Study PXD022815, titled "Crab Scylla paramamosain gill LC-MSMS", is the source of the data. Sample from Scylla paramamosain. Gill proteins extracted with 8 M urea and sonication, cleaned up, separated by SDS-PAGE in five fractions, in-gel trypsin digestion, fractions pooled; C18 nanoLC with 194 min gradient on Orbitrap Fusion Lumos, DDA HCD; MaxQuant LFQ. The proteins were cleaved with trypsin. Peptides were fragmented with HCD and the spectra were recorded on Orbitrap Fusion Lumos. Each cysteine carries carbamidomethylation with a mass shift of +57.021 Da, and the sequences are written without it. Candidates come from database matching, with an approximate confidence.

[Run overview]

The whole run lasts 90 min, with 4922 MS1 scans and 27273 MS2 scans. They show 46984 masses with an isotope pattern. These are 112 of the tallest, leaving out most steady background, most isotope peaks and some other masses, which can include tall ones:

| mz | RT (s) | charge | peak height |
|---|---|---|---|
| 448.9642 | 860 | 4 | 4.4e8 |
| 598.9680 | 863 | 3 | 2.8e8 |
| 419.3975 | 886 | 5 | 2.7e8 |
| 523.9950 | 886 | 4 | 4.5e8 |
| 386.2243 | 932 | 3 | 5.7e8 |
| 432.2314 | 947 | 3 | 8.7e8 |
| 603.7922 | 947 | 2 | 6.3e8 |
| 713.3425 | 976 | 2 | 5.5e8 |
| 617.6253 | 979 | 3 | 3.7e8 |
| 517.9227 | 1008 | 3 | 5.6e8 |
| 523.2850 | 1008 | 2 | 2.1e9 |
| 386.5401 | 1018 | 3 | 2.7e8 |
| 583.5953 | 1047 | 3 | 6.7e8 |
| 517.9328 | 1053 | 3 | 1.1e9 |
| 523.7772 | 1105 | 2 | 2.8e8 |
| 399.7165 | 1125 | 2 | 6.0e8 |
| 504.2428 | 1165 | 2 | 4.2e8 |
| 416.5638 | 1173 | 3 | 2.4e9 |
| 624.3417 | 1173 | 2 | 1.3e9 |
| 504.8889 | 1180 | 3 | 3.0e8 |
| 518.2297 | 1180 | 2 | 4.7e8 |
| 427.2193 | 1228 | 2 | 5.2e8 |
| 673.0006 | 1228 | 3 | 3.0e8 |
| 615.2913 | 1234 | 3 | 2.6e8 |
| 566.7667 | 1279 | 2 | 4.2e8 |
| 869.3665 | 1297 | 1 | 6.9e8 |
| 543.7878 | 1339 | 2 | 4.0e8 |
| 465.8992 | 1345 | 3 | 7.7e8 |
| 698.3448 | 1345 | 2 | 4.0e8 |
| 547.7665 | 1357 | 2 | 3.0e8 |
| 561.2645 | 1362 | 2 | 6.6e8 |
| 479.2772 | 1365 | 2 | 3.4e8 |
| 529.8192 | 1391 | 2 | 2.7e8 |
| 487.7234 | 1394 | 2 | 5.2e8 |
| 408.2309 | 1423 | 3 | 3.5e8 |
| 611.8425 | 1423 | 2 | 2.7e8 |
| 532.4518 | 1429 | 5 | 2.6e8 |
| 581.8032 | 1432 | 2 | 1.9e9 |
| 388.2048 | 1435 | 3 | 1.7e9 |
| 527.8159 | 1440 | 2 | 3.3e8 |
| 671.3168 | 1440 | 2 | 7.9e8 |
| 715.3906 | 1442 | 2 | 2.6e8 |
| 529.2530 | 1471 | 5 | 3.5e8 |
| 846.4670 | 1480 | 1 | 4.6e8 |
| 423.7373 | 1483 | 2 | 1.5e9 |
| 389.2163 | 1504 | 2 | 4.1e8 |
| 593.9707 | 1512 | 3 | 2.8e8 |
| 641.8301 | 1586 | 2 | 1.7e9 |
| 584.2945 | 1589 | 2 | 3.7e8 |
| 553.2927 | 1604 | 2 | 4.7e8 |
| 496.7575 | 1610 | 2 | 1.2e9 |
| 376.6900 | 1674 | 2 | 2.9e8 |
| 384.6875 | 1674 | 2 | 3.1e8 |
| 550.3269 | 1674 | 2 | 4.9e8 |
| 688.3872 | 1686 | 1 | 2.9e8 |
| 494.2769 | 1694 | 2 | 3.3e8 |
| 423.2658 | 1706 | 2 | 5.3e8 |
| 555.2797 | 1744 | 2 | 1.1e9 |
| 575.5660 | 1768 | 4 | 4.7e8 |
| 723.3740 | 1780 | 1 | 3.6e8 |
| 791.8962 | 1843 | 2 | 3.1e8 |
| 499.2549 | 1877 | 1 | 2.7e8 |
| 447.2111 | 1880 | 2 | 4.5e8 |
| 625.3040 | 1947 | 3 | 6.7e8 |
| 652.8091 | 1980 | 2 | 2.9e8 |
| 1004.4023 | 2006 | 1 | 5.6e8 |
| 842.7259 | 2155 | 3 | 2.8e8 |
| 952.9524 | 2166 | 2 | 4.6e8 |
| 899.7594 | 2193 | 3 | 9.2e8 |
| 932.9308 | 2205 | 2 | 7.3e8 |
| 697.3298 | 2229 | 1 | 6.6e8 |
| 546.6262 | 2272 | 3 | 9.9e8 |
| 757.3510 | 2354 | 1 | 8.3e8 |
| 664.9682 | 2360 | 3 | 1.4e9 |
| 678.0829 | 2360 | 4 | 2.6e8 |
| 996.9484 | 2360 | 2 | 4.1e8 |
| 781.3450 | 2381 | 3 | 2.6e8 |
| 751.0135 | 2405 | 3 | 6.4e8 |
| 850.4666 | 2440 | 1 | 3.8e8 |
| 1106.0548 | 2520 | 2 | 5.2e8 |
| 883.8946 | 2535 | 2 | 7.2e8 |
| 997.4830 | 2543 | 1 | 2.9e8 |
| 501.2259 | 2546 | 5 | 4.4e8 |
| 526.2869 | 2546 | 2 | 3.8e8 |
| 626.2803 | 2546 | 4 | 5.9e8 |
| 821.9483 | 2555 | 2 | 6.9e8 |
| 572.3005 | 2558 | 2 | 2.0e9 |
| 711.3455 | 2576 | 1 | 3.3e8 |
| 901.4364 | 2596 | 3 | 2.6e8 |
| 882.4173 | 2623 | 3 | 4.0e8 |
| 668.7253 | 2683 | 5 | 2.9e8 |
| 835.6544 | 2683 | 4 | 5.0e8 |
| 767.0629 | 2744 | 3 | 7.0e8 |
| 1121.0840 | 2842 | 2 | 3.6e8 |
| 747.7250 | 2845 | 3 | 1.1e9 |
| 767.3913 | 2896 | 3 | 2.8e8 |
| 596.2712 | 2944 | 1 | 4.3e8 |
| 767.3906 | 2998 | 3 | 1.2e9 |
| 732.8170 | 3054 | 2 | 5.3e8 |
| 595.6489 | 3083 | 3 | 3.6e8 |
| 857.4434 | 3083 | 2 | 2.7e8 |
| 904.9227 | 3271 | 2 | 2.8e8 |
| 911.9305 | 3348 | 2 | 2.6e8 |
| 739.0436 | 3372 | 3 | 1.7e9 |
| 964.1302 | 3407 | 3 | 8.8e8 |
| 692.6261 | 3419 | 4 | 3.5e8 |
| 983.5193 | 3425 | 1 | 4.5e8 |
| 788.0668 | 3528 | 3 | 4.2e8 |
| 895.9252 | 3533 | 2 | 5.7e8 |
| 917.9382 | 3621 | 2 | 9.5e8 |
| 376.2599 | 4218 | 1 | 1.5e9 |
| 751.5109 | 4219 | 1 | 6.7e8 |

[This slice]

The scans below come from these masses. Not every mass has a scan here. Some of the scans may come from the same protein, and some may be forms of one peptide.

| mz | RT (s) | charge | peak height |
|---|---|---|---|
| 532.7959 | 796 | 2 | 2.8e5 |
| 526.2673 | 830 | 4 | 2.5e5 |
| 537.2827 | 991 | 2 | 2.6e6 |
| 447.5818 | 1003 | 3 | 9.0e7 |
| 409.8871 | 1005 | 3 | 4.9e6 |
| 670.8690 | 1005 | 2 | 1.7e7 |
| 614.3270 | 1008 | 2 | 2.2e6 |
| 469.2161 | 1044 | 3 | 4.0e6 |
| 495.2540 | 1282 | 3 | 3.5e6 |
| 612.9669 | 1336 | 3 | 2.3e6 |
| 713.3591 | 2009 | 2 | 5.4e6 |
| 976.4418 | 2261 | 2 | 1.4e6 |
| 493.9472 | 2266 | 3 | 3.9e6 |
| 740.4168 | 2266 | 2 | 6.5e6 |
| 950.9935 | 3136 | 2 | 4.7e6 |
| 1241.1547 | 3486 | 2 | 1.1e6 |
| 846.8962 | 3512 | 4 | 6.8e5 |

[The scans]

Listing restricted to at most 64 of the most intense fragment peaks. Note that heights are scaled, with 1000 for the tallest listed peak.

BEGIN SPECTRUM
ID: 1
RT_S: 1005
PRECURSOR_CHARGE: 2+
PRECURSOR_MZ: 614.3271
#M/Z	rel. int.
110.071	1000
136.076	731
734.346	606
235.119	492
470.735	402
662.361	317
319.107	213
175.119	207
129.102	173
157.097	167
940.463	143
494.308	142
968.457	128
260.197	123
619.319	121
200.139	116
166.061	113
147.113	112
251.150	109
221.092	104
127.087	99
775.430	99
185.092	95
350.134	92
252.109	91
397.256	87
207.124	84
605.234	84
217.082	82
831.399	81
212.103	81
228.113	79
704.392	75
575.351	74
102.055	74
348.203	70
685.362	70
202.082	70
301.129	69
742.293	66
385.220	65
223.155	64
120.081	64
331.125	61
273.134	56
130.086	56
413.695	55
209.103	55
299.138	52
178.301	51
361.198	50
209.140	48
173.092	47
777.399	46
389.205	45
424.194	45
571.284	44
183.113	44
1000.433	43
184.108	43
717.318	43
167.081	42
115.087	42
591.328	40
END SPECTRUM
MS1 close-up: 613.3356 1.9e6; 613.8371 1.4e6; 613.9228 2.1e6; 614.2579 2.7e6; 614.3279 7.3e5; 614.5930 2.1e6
Assignment: YGEIRDPHLK
ID confidence: 0.99
From: Tyrosinase copper-binding domain-containing protein (O3P69_015072, A0AAW0T4A0)
Marked peaks:
| m/z | ion |
|---|---|
| 147.113 | y1 |
| 260.197 | y2 |
| 397.256 | y3 |
| 494.308 | y4 |
| 221.092 | b2 |
| 350.134 | b3 |
| 619.319 | b5 |
| 734.346 | b6 |
| 831.399 | b7 |
| 968.457 | b8 |
| 129.102 | y1-18 |
| 130.086 | y1-17 |
| 591.328 | y5-18 |
| 717.318 | b6-17 |
| 940.463 | a8 |
| 207.124 | internal-PH-28 |
| 223.155 | internal-HL-28 |
| 235.119 | internal-PH |
| 251.150 | internal-HL |
| 348.203 | internal-PHL |
| 385.220 | internal-IRD |
| 102.055 | E immonium |
| 110.071 | H immonium |
| 136.076 | Y immonium |

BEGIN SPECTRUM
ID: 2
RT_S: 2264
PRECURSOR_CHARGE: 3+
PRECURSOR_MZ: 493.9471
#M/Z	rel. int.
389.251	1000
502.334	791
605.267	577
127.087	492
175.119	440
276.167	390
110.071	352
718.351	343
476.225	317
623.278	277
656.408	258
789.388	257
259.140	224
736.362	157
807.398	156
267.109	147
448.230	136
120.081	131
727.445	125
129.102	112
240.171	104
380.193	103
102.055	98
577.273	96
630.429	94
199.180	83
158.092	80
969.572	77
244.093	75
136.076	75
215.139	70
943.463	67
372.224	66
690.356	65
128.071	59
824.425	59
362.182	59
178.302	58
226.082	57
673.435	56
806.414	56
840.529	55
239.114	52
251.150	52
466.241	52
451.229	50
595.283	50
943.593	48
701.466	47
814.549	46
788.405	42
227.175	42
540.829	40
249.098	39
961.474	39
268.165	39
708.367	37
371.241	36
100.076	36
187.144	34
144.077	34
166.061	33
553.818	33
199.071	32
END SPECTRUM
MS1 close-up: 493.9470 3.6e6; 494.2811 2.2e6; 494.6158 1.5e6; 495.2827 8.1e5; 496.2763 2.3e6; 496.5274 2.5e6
Assignment: ENIHELAK[Carbamyl]IITR
ID confidence: 0.90
From: Probable methylmalonate-semialdehyde/malonate-semialdehyde dehydrogenase [acylating], mitochondrial (O3P69_011646, A0AAW0T7E9)
Marked peaks:
| m/z | ion |
|---|---|
| 175.119 | y1 |
| 276.167 | y2 |
| 389.251 | y3 |
| 502.334 | y4 |
| 673.435 | y5 |
| 244.093 | b2 |
| 623.278 | b5 |
| 736.362 | b6 |
| 807.398 | b7 |
| 158.092 | y1-17 |
| 259.140 | y2-17 |
| 371.241 | y3-18 |
| 372.224 | y3-17 |
| 656.408 | y5-17 |
| 727.445 | y6-17 |
| 840.529 | y7-17 |
| 969.572 | y8-17 |
| 553.818 | y9-17^2 |
| 226.082 | b2-18 |
| 476.225 | b4-18 |
| 605.267 | b5-18 |
| 718.351 | b6-18 |
| 789.388 | b7-18 |
| 961.474 | b8-17 |
| 102.055 | a1 |
| 595.283 | a5 |
| 708.367 | a6 |
| 187.144 | internal-IT-28 |
| 199.180 | internal-II-28 |
| 215.139 | internal-IT |
| 227.175 | internal-II |
| 239.114 | internal-HE-28 |
| 249.098 | internal-HE-18 |
| 251.150 | internal-IH |
| 267.109 | internal-HE |
| 362.182 | internal-IHE-18 |
| 380.193 | internal-IHE |
| 451.229 | internal-HELA |
| 110.071 | H immonium |

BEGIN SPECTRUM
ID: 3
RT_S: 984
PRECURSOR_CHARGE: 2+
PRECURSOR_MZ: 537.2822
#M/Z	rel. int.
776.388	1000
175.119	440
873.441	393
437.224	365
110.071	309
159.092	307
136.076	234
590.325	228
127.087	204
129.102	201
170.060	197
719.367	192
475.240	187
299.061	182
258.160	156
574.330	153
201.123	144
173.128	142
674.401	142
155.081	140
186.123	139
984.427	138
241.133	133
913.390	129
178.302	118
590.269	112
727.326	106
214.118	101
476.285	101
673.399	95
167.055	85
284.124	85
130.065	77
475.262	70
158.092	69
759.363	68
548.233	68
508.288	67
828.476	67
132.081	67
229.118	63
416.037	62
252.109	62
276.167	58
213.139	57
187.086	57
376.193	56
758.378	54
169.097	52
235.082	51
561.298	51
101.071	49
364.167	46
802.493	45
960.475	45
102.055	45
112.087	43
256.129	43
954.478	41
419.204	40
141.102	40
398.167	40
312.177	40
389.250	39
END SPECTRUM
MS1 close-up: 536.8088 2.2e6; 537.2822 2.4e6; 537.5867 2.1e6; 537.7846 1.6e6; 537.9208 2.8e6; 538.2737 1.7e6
Assignment: LSPGENSLTR
ID confidence: 0.99
From: Tyrosinase copper-binding domain-containing protein (O3P69_015072, A0AAW0T4A0)
Marked peaks:
| m/z | ion |
|---|---|
| 175.119 | y1 |
| 276.167 | y2 |
| 389.250 | y3 |
| 476.285 | y4 |
| 590.325 | y5 |
| 719.367 | y6 |
| 776.388 | y7 |
| 873.441 | y8 |
| 437.224 | y8^2 |
| 960.475 | y9 |
| 201.123 | b2 |
| 158.092 | y1-17 |
| 758.378 | y7-18 |
| 759.363 | y7-17 |
| 173.128 | a2 |
| 127.087 | internal-PG-28 |
| 155.081 | internal-PG |
| 284.124 | internal-PGE |
| 398.167 | internal-PGEN |
| 102.055 | E immonium |
| 112.087 | R-17 immonium |

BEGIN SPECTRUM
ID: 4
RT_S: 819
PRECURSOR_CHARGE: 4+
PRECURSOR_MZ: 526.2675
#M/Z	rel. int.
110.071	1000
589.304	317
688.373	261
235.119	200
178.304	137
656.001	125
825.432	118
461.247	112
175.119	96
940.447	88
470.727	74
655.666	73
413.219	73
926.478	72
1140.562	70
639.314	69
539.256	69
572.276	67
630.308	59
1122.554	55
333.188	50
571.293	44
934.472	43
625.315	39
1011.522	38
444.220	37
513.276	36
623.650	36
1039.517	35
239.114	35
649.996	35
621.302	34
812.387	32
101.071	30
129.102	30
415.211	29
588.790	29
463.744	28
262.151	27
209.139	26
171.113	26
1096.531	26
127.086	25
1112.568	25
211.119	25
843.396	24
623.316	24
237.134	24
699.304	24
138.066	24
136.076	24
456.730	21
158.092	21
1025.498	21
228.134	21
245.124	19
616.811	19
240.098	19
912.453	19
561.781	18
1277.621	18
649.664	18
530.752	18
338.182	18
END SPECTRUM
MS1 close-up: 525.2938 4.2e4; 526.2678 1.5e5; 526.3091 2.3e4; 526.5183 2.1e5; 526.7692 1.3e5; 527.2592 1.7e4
Assignment: HPTNDRDLQVTHVQQASR
ID confidence: 0.99
From: EGF-like domain-containing protein (O3P69_020382, A0AAW0TPR6)
Marked peaks:
| m/z | ion |
|---|---|
| 175.119 | y1 |
| 262.151 | y2 |
| 333.188 | y3 |
| 461.247 | y4 |
| 589.304 | y5 |
| 688.373 | y6 |
| 825.432 | y7 |
| 413.219 | y7^2 |
| 926.478 | y8 |
| 463.744 | y8^2 |
| 513.276 | y9^2 |
| 934.472 | y16^2 |
| 623.316 | y16^3 |
| 655.666 | y17^3 |
| 235.119 | b2 |
| 539.256 | b9^2 |
| 588.790 | b10^2 |
| 1277.621 | b11 |
| 639.314 | b11^2 |
| 158.092 | y1-17 |
| 245.124 | y2-17 |
| 444.220 | y4-17 |
| 571.293 | y5-18 |
| 572.276 | y5-17 |
| 630.308 | b11-18^2 |
| 209.139 | internal-HV-28 |
| 211.119 | internal-TH-28 |
| 228.134 | internal-QV |
| 237.134 | internal-HV |
| 239.114 | internal-TH |
| 338.182 | internal-VTH |
| 699.304 | internal-PTNDRD |
| 101.071 | Q immonium |
| 110.071 | H immonium |
| 623.650 | y16^3 M+1 |
| 656.001 | y17^3 M+1 |

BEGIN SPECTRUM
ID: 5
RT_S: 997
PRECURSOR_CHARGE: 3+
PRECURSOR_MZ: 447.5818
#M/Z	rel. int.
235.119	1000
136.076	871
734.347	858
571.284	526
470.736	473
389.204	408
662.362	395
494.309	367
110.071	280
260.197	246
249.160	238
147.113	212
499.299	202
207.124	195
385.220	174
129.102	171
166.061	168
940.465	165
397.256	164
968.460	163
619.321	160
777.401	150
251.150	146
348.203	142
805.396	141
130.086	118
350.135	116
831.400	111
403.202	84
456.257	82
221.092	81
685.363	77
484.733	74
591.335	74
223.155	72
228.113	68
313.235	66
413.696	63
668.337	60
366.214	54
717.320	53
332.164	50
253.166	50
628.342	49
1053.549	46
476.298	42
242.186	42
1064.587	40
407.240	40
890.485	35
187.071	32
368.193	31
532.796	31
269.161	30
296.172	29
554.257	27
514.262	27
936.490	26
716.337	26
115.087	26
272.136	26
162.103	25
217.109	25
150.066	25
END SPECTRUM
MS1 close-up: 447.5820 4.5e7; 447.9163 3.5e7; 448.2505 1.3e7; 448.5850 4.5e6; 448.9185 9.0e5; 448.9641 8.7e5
Relative to scan 1, the neutral mass is about 113.08 Da heavier. The peaks in common include scan 1's y1, y2, y3 and y4.
Assignment: IYGEIRDPHLK
ID confidence: 0.99
From: Tyrosinase copper-binding domain-containing protein (O3P69_015072, A0AAW0T4A0)
Marked peaks:
| m/z | ion |
|---|---|
| 147.113 | y1 |
| 260.197 | y2 |
| 397.256 | y3 |
| 494.309 | y4 |
| 1064.587 | y9 |
| 532.796 | y9^2 |
| 129.102 | y1-18 |
| 130.086 | y1-17 |
| 242.186 | y2-18 |
| 476.298 | y4-18 |
| 249.160 | a2 |
| 348.203 | internal-PHL |
| 350.135 | internal-YGE |
| 385.220 | internal-IRD |
| 456.257 | internal-GEIR |
| 514.262 | internal-EIRD |
| 110.071 | H immonium |
| 136.076 | Y immonium |

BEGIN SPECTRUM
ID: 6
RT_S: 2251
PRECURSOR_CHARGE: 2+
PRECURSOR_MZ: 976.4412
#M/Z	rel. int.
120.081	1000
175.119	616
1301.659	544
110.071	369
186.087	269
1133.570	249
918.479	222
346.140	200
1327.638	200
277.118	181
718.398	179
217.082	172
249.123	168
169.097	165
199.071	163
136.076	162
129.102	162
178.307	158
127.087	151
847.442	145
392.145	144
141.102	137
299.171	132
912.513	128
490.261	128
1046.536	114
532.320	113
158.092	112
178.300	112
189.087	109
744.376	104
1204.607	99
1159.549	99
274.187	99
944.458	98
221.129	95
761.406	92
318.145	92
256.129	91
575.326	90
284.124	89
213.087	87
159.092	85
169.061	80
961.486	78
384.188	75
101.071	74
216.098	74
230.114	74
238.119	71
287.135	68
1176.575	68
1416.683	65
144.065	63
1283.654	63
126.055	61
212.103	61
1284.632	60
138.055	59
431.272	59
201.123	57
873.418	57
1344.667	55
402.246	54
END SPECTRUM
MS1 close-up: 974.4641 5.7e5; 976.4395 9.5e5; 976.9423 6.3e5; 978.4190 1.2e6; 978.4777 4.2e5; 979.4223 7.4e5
Assignment: no confident match

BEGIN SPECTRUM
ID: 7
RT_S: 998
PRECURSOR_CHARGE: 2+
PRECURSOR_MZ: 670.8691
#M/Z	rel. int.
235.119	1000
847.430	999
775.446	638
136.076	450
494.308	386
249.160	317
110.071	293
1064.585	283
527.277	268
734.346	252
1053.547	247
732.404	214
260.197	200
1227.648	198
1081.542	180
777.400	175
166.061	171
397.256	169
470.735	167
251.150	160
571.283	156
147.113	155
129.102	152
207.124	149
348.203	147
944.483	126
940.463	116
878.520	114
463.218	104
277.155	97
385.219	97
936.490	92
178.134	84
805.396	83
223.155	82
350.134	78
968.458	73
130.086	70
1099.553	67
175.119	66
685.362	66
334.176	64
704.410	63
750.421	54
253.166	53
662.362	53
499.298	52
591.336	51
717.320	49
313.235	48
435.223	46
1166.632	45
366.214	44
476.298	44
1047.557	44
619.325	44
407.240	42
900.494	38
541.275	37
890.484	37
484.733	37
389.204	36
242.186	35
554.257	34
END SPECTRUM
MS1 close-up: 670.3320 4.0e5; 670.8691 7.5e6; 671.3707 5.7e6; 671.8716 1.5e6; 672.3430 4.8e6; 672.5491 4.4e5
The same neutral mass as scan 5, at another charge and at about the same time. Shared peaks include that scan's y1, y2, y3, y4 and y9.
Assignment: IYGEIRDPHLK
ID confidence: 0.98
From: Tyrosinase copper-binding domain-containing protein (O3P69_015072, A0AAW0T4A0)
Marked peaks:
| m/z | ion |
|---|---|
| 147.113 | y1 |
| 260.197 | y2 |
| 397.256 | y3 |
| 494.308 | y4 |
| 878.520 | y7 |
| 1064.585 | y9 |
| 1227.648 | y10 |
| 277.155 | b2 |
| 334.176 | b3 |
| 463.218 | b4 |
| 732.404 | b6 |
| 847.430 | b7 |
| 944.483 | b8 |
| 1081.542 | b9 |
| 541.275 | b9^2 |
| 129.102 | y1-18 |
| 130.086 | y1-17 |
| 242.186 | y2-18 |
| 476.298 | y4-18 |
| 1047.557 | y9-17 |
| 249.160 | a2 |
| 435.223 | a4 |
| 704.410 | a6 |
| 1053.547 | a9 |
| 662.362 | parent-17^2 |
| 207.124 | internal-PH-28 |
| 223.155 | internal-HL-28 |
| 235.119 | internal-PH |
| 251.150 | internal-HL |
| 348.203 | internal-PHL |
| 350.134 | internal-YGE |
| 385.219 | internal-IRD |
| 110.071 | H immonium |
| 136.076 | Y immonium |

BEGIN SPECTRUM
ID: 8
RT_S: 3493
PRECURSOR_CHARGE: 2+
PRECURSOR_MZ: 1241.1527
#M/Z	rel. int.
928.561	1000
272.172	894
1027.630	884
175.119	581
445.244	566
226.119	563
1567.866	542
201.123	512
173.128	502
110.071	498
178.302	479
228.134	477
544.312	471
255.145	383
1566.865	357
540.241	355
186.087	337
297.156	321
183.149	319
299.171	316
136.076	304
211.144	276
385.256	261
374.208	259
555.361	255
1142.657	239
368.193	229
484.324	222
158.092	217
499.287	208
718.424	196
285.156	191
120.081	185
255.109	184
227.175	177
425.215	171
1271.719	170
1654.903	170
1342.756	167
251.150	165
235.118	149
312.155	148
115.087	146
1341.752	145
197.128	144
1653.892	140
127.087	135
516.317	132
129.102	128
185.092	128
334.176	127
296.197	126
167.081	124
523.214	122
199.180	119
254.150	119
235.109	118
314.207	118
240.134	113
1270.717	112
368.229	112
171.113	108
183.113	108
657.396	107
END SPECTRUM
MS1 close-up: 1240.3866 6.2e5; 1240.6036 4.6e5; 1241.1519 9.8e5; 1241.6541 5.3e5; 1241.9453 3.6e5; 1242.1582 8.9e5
Assignment: SLINAVDDSPQAQDVPIYAVIPR
ID confidence: 0.99
From: Tyrosinase copper-binding domain-containing protein (O3P69_015072, A0AAW0T4A0)
Marked peaks:
| m/z | ion |
|---|---|
| 175.119 | y1 |
| 272.172 | y2 |
| 385.256 | y3 |
| 484.324 | y4 |
| 555.361 | y5 |
| 718.424 | y6 |
| 928.561 | y8 |
| 1027.630 | y9 |
| 1142.657 | y10 |
| 1270.717 | y11 |
| 1341.752 | y12 |
| 1566.865 | y14 |
| 1653.892 | y15 |
| 201.123 | b2 |
| 314.207 | b3 |
| 499.287 | b5 |
| 158.092 | y1-17 |
| 255.145 | y2-17 |
| 368.229 | y3-17 |
| 183.113 | b2-18 |
| 296.197 | b3-18 |
| 173.128 | a2 |
| 167.081 | internal-SP-18 |
| 171.113 | internal-AV |
| 183.149 | internal-PI-28 |
| 185.092 | internal-SP |
| 186.087 | internal-NA |
| 197.128 | internal-VP |
| 199.180 | internal-LI-28 |
| 211.144 | internal-PI |
| 226.119 | internal-PQ |
| 227.175 | internal-LI |
| 228.134 | internal-IN |
| 235.109 | internal-YA |
| 285.156 | internal-NAV |
| 297.156 | internal-PQA |
| 299.171 | internal-INA |
| 312.155 | internal-DVP |
| 334.176 | internal-YAV |
| 374.208 | internal-PIY |
| 425.215 | internal-PQAQ |
| 445.244 | internal-PIYA |
| 540.241 | internal-PQAQD |
| 544.312 | internal-PIYAV |
| 657.396 | internal-PIYAVI |
| 136.076 | Y immonium |
| 1271.719 | y11 M+1 |
| 1342.756 | y12 M+1 |
| 1567.866 | y14 M+1 |
| 1654.903 | y15 M+1 |

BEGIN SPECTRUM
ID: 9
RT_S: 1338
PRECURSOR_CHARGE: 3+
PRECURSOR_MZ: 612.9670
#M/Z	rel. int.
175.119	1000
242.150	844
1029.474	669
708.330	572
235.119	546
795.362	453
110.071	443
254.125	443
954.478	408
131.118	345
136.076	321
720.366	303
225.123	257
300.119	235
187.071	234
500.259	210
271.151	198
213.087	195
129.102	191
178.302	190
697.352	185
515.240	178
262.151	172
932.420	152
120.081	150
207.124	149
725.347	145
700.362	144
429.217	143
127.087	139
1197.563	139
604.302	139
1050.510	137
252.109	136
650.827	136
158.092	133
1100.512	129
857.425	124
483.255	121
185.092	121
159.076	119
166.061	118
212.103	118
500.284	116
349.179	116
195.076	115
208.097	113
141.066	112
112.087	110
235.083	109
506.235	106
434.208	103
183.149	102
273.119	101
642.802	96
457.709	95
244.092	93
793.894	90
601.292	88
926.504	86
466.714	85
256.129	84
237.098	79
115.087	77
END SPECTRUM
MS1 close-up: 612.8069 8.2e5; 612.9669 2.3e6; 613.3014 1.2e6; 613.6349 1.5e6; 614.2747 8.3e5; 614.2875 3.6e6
Assignment: LQVPDSPAPHSPGYESR
ID confidence: 0.99
From: EGF-like domain-containing protein (O3P69_020382, A0AAW0TPR6)
Marked peaks:
| m/z | ion |
|---|---|
| 175.119 | y1 |
| 262.151 | y2 |
| 708.330 | y6 |
| 795.362 | y7 |
| 932.420 | y8 |
| 466.714 | y8^2 |
| 1029.474 | y9 |
| 515.240 | y9^2 |
| 1100.512 | y10 |
| 1197.563 | y11 |
| 642.802 | y12^2 |
| 242.150 | b2 |
| 158.092 | y1-17 |
| 457.709 | y8-18^2 |
| 506.235 | y9-18^2 |
| 225.123 | b2-17 |
| 185.092 | internal-SP |
| 207.124 | internal-PH-28 |
| 213.087 | internal-PD |
| 235.119 | internal-PH |
| 256.129 | internal-SPA |
| 300.119 | internal-PDS |
| 110.071 | H immonium |
| 112.087 | R-17 immonium |
| 136.076 | Y immonium |

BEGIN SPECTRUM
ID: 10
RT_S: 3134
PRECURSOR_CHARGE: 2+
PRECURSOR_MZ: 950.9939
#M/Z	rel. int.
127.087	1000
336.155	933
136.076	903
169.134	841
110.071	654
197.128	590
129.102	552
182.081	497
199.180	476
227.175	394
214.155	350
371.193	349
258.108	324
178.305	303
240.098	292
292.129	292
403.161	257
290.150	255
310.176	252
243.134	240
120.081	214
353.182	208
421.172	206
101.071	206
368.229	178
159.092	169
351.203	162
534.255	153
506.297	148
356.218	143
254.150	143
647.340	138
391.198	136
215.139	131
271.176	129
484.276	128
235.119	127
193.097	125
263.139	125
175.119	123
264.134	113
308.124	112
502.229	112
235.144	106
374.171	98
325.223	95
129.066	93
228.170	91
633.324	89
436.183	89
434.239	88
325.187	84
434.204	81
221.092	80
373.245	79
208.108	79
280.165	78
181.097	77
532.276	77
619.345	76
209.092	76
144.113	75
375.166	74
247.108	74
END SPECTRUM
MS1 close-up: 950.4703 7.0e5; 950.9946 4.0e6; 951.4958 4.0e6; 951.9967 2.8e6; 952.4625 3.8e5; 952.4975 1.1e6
Assignment: not identified

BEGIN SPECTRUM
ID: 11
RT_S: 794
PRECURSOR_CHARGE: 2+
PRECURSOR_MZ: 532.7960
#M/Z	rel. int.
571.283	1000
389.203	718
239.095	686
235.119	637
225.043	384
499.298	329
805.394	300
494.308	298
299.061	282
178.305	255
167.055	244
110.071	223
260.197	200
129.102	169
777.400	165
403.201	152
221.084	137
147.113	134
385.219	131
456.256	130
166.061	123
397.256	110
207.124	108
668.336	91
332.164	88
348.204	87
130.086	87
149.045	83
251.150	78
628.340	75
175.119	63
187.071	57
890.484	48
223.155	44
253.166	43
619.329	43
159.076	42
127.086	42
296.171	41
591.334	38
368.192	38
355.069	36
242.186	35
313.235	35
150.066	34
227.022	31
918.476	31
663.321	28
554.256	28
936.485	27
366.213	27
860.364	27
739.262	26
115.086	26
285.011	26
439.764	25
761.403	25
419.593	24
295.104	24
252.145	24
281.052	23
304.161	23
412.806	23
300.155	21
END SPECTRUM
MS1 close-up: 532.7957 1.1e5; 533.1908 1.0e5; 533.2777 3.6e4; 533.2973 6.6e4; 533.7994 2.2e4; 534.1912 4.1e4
Relative to scan 1, the neutral mass is about 163.06 Da lighter. Recurring here: scan 1's y1, y2, y3 and y4. Shifted by that mass: that scan's b3 to 187.071 (b2 here), b5 to 456.256 (b4 here), b6 to 571.283 (b5 here), b7 to 668.336 (b6 here), b8 to 805.394 (b7 here).
Assignment: GEIRDPHLK
ID confidence: 0.99
From: Tyrosinase copper-binding domain-containing protein (O3P69_015072, A0AAW0T4A0)
Marked peaks:
| m/z | ion |
|---|---|
| 147.113 | y1 |
| 260.197 | y2 |
| 397.256 | y3 |
| 494.308 | y4 |
| 439.764 | y7^2 |
| 187.071 | b2 |
| 300.155 | b3 |
| 456.256 | b4 |
| 571.283 | b5 |
| 668.336 | b6 |
| 805.394 | b7 |
| 403.201 | b7^2 |
| 918.476 | b8 |
| 129.102 | y1-18 |
| 130.086 | y1-17 |
| 242.186 | y2-18 |
| 554.256 | b5-17 |
| 159.076 | a2 |
| 777.400 | a7 |
| 890.484 | a8 |
| 348.204 | internal-PHL |
| 385.219 | internal-IRD |
| 110.071 | H immonium |

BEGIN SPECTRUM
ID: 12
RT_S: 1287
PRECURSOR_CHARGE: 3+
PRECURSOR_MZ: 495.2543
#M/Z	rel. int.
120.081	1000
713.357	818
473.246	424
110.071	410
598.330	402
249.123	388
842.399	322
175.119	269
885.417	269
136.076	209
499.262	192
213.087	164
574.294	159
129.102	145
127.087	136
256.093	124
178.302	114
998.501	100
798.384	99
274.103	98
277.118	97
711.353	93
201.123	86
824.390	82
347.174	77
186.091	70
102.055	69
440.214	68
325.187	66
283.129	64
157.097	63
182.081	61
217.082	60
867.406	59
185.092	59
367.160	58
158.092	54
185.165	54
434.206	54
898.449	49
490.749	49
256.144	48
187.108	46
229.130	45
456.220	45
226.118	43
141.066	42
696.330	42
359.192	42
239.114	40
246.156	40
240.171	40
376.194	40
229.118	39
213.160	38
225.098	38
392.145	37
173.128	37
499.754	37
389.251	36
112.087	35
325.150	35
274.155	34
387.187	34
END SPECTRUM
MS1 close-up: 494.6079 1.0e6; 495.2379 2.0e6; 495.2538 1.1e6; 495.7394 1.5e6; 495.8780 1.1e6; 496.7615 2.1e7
Assignment: VGTDLLSSHTPGSGR
ID confidence: 0.99
From: EGF-like domain-containing protein (O3P69_020382, A0AAW0TPR6)
Marked peaks:
| m/z | ion |
|---|---|
| 175.119 | y1 |
| 376.194 | y4 |
| 473.246 | y5 |
| 574.294 | y6 |
| 711.353 | y7 |
| 798.384 | y8 |
| 885.417 | y9 |
| 998.501 | y10 |
| 499.754 | y10^2 |
| 157.097 | b2 |
| 158.092 | y1-17 |
| 456.220 | y5-17 |
| 347.174 | y7-18^2 |
| 867.406 | y9-18 |
| 434.206 | y9-18^2 |
| 490.749 | y10-18^2 |
| 129.102 | a2 |
| 256.093 | internal-GTD-18 |
| 274.103 | internal-GTD |
| 387.187 | internal-GTDL |
| 110.071 | H immonium |
| 112.087 | R-17 immonium |

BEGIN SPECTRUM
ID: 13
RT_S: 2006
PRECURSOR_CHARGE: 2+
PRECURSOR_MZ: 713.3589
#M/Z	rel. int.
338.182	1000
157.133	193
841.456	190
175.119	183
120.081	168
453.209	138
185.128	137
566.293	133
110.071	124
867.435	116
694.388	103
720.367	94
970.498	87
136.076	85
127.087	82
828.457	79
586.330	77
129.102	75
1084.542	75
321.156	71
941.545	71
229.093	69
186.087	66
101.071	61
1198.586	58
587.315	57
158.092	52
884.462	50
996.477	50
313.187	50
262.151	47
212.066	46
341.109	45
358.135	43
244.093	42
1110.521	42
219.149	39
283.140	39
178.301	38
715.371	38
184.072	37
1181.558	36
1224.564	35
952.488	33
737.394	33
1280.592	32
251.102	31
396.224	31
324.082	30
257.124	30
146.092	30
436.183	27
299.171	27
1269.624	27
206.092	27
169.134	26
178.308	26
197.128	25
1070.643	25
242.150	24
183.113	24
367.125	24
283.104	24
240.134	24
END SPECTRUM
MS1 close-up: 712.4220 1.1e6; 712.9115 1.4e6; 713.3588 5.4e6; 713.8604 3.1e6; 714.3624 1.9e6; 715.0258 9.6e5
Assignment: not identified

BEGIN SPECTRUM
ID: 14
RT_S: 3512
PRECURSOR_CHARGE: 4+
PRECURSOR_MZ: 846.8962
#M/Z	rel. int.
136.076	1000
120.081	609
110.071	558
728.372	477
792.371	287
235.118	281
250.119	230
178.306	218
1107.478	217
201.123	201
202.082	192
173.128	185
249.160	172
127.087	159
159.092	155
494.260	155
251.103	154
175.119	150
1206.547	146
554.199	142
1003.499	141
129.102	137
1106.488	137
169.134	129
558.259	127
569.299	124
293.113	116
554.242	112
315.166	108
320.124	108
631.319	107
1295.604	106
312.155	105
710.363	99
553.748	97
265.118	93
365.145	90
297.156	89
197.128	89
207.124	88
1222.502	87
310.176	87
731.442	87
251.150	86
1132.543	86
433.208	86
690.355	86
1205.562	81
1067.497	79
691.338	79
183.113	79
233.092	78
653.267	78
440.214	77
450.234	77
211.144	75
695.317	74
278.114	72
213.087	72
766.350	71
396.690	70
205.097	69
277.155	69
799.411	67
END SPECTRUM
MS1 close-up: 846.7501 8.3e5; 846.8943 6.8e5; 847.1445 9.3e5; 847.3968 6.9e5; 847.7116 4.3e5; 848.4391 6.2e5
Assignment: LSNYLDPVDELHWDDVIYEGFAPHTM[Oxidation]YK picked at isotope +1
ID confidence: 0.90
From: Tyrosinase copper-binding domain-containing protein (O3P69_015072, A0AAW0T4A0)
Marked peaks:
| m/z | ion |
|---|---|
| 310.176 | y2 |
| 558.259 | y4 |
| 695.317 | y5 |
| 792.371 | y6 |
| 396.690 | y6^2 |
| 1067.497 | y9 |
| 201.123 | b2 |
| 315.166 | b3 |
| 129.102 | y1-18 |
| 494.260 | y4-64 |
| 631.319 | y5-64 |
| 728.372 | y6-64 |
| 799.411 | y7-64 |
| 1003.499 | y9-64 |
| 1132.543 | y10-64 |
| 1295.604 | y11-64 |
| 183.113 | b2-18 |
| 297.156 | b3-18 |
| 173.128 | a2 |
| 312.155 | internal-DPV |
| 365.145 | internal-SNY |
| 554.199 | internal-HWDD |
| 691.338 | internal-PVDELH |
| 110.071 | H immonium |
| 120.081 | F immonium |
| 136.076 | Y immonium |
| 159.092 | W immonium |

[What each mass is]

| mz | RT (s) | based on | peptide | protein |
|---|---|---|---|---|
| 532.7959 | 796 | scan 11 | GEIRDPHLK | Tyrosinase copper-binding domain-containing protein (A0AAW0T4A0) |
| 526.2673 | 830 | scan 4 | HPTNDRDLQVTHVQQASR | EGF-like domain-containing protein (A0AAW0TPR6) |
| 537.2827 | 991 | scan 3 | LSPGENSLTR | Tyrosinase copper-binding domain-containing protein (A0AAW0T4A0) |
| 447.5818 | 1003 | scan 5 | IYGEIRDPHLK | Tyrosinase copper-binding domain-containing protein (A0AAW0T4A0) |
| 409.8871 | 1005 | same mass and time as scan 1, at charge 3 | YGEIRDPHLK | Tyrosinase copper-binding domain-containing protein (A0AAW0T4A0) |
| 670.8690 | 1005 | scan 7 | IYGEIRDPHLK | Tyrosinase copper-binding domain-containing protein (A0AAW0T4A0) |
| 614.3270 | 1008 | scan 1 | YGEIRDPHLK | Tyrosinase copper-binding domain-containing protein (A0AAW0T4A0) |
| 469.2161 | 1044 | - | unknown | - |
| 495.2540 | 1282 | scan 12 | VGTDLLSSHTPGSGR | EGF-like domain-containing protein (A0AAW0TPR6) |
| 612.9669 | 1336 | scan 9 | LQVPDSPAPHSPGYESR | EGF-like domain-containing protein (A0AAW0TPR6) |
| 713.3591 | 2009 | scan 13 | unknown | - |
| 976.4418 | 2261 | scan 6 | unknown | - |
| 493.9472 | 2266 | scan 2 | ENIHELAK[Carbamyl]IITR | Probable methylmalonate-semialdehyde/malonate-semialdehyde dehydrogenase [acylating], mitochondrial (A0AAW0T7E9) |
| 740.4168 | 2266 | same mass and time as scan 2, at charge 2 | ENIHELAK[Carbamyl]IITR | Probable methylmalonate-semialdehyde/malonate-semialdehyde dehydrogenase [acylating], mitochondrial (A0AAW0T7E9) |
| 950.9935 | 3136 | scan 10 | unknown | - |
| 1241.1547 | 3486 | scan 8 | SLINAVDDSPQAQDVPIYAVIPR | Tyrosinase copper-binding domain-containing protein (A0AAW0T4A0) |
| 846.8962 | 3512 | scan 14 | LSNYLDPVDELHWDDVIYEGFAPHTM[Oxidation]YK picked at isotope +1 | Tyrosinase copper-binding domain-containing protein (A0AAW0T4A0) |

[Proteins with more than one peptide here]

- Scans 1, 3, 5, 7, 8, 11 and 14: 6 peptides of Tyrosinase copper-binding domain-containing protein (O3P69_015072, A0AAW0T4A0). These scans cover residues 45-55, 259-286, 455-477 and 535-544 of its 635 residues.
- Scans 4, 9 and 12: 3 peptides of EGF-like domain-containing protein (O3P69_020382, A0AAW0TPR6). These scans cover residues 454-471, 849-865 and 1024-1038 of its 1316 residues.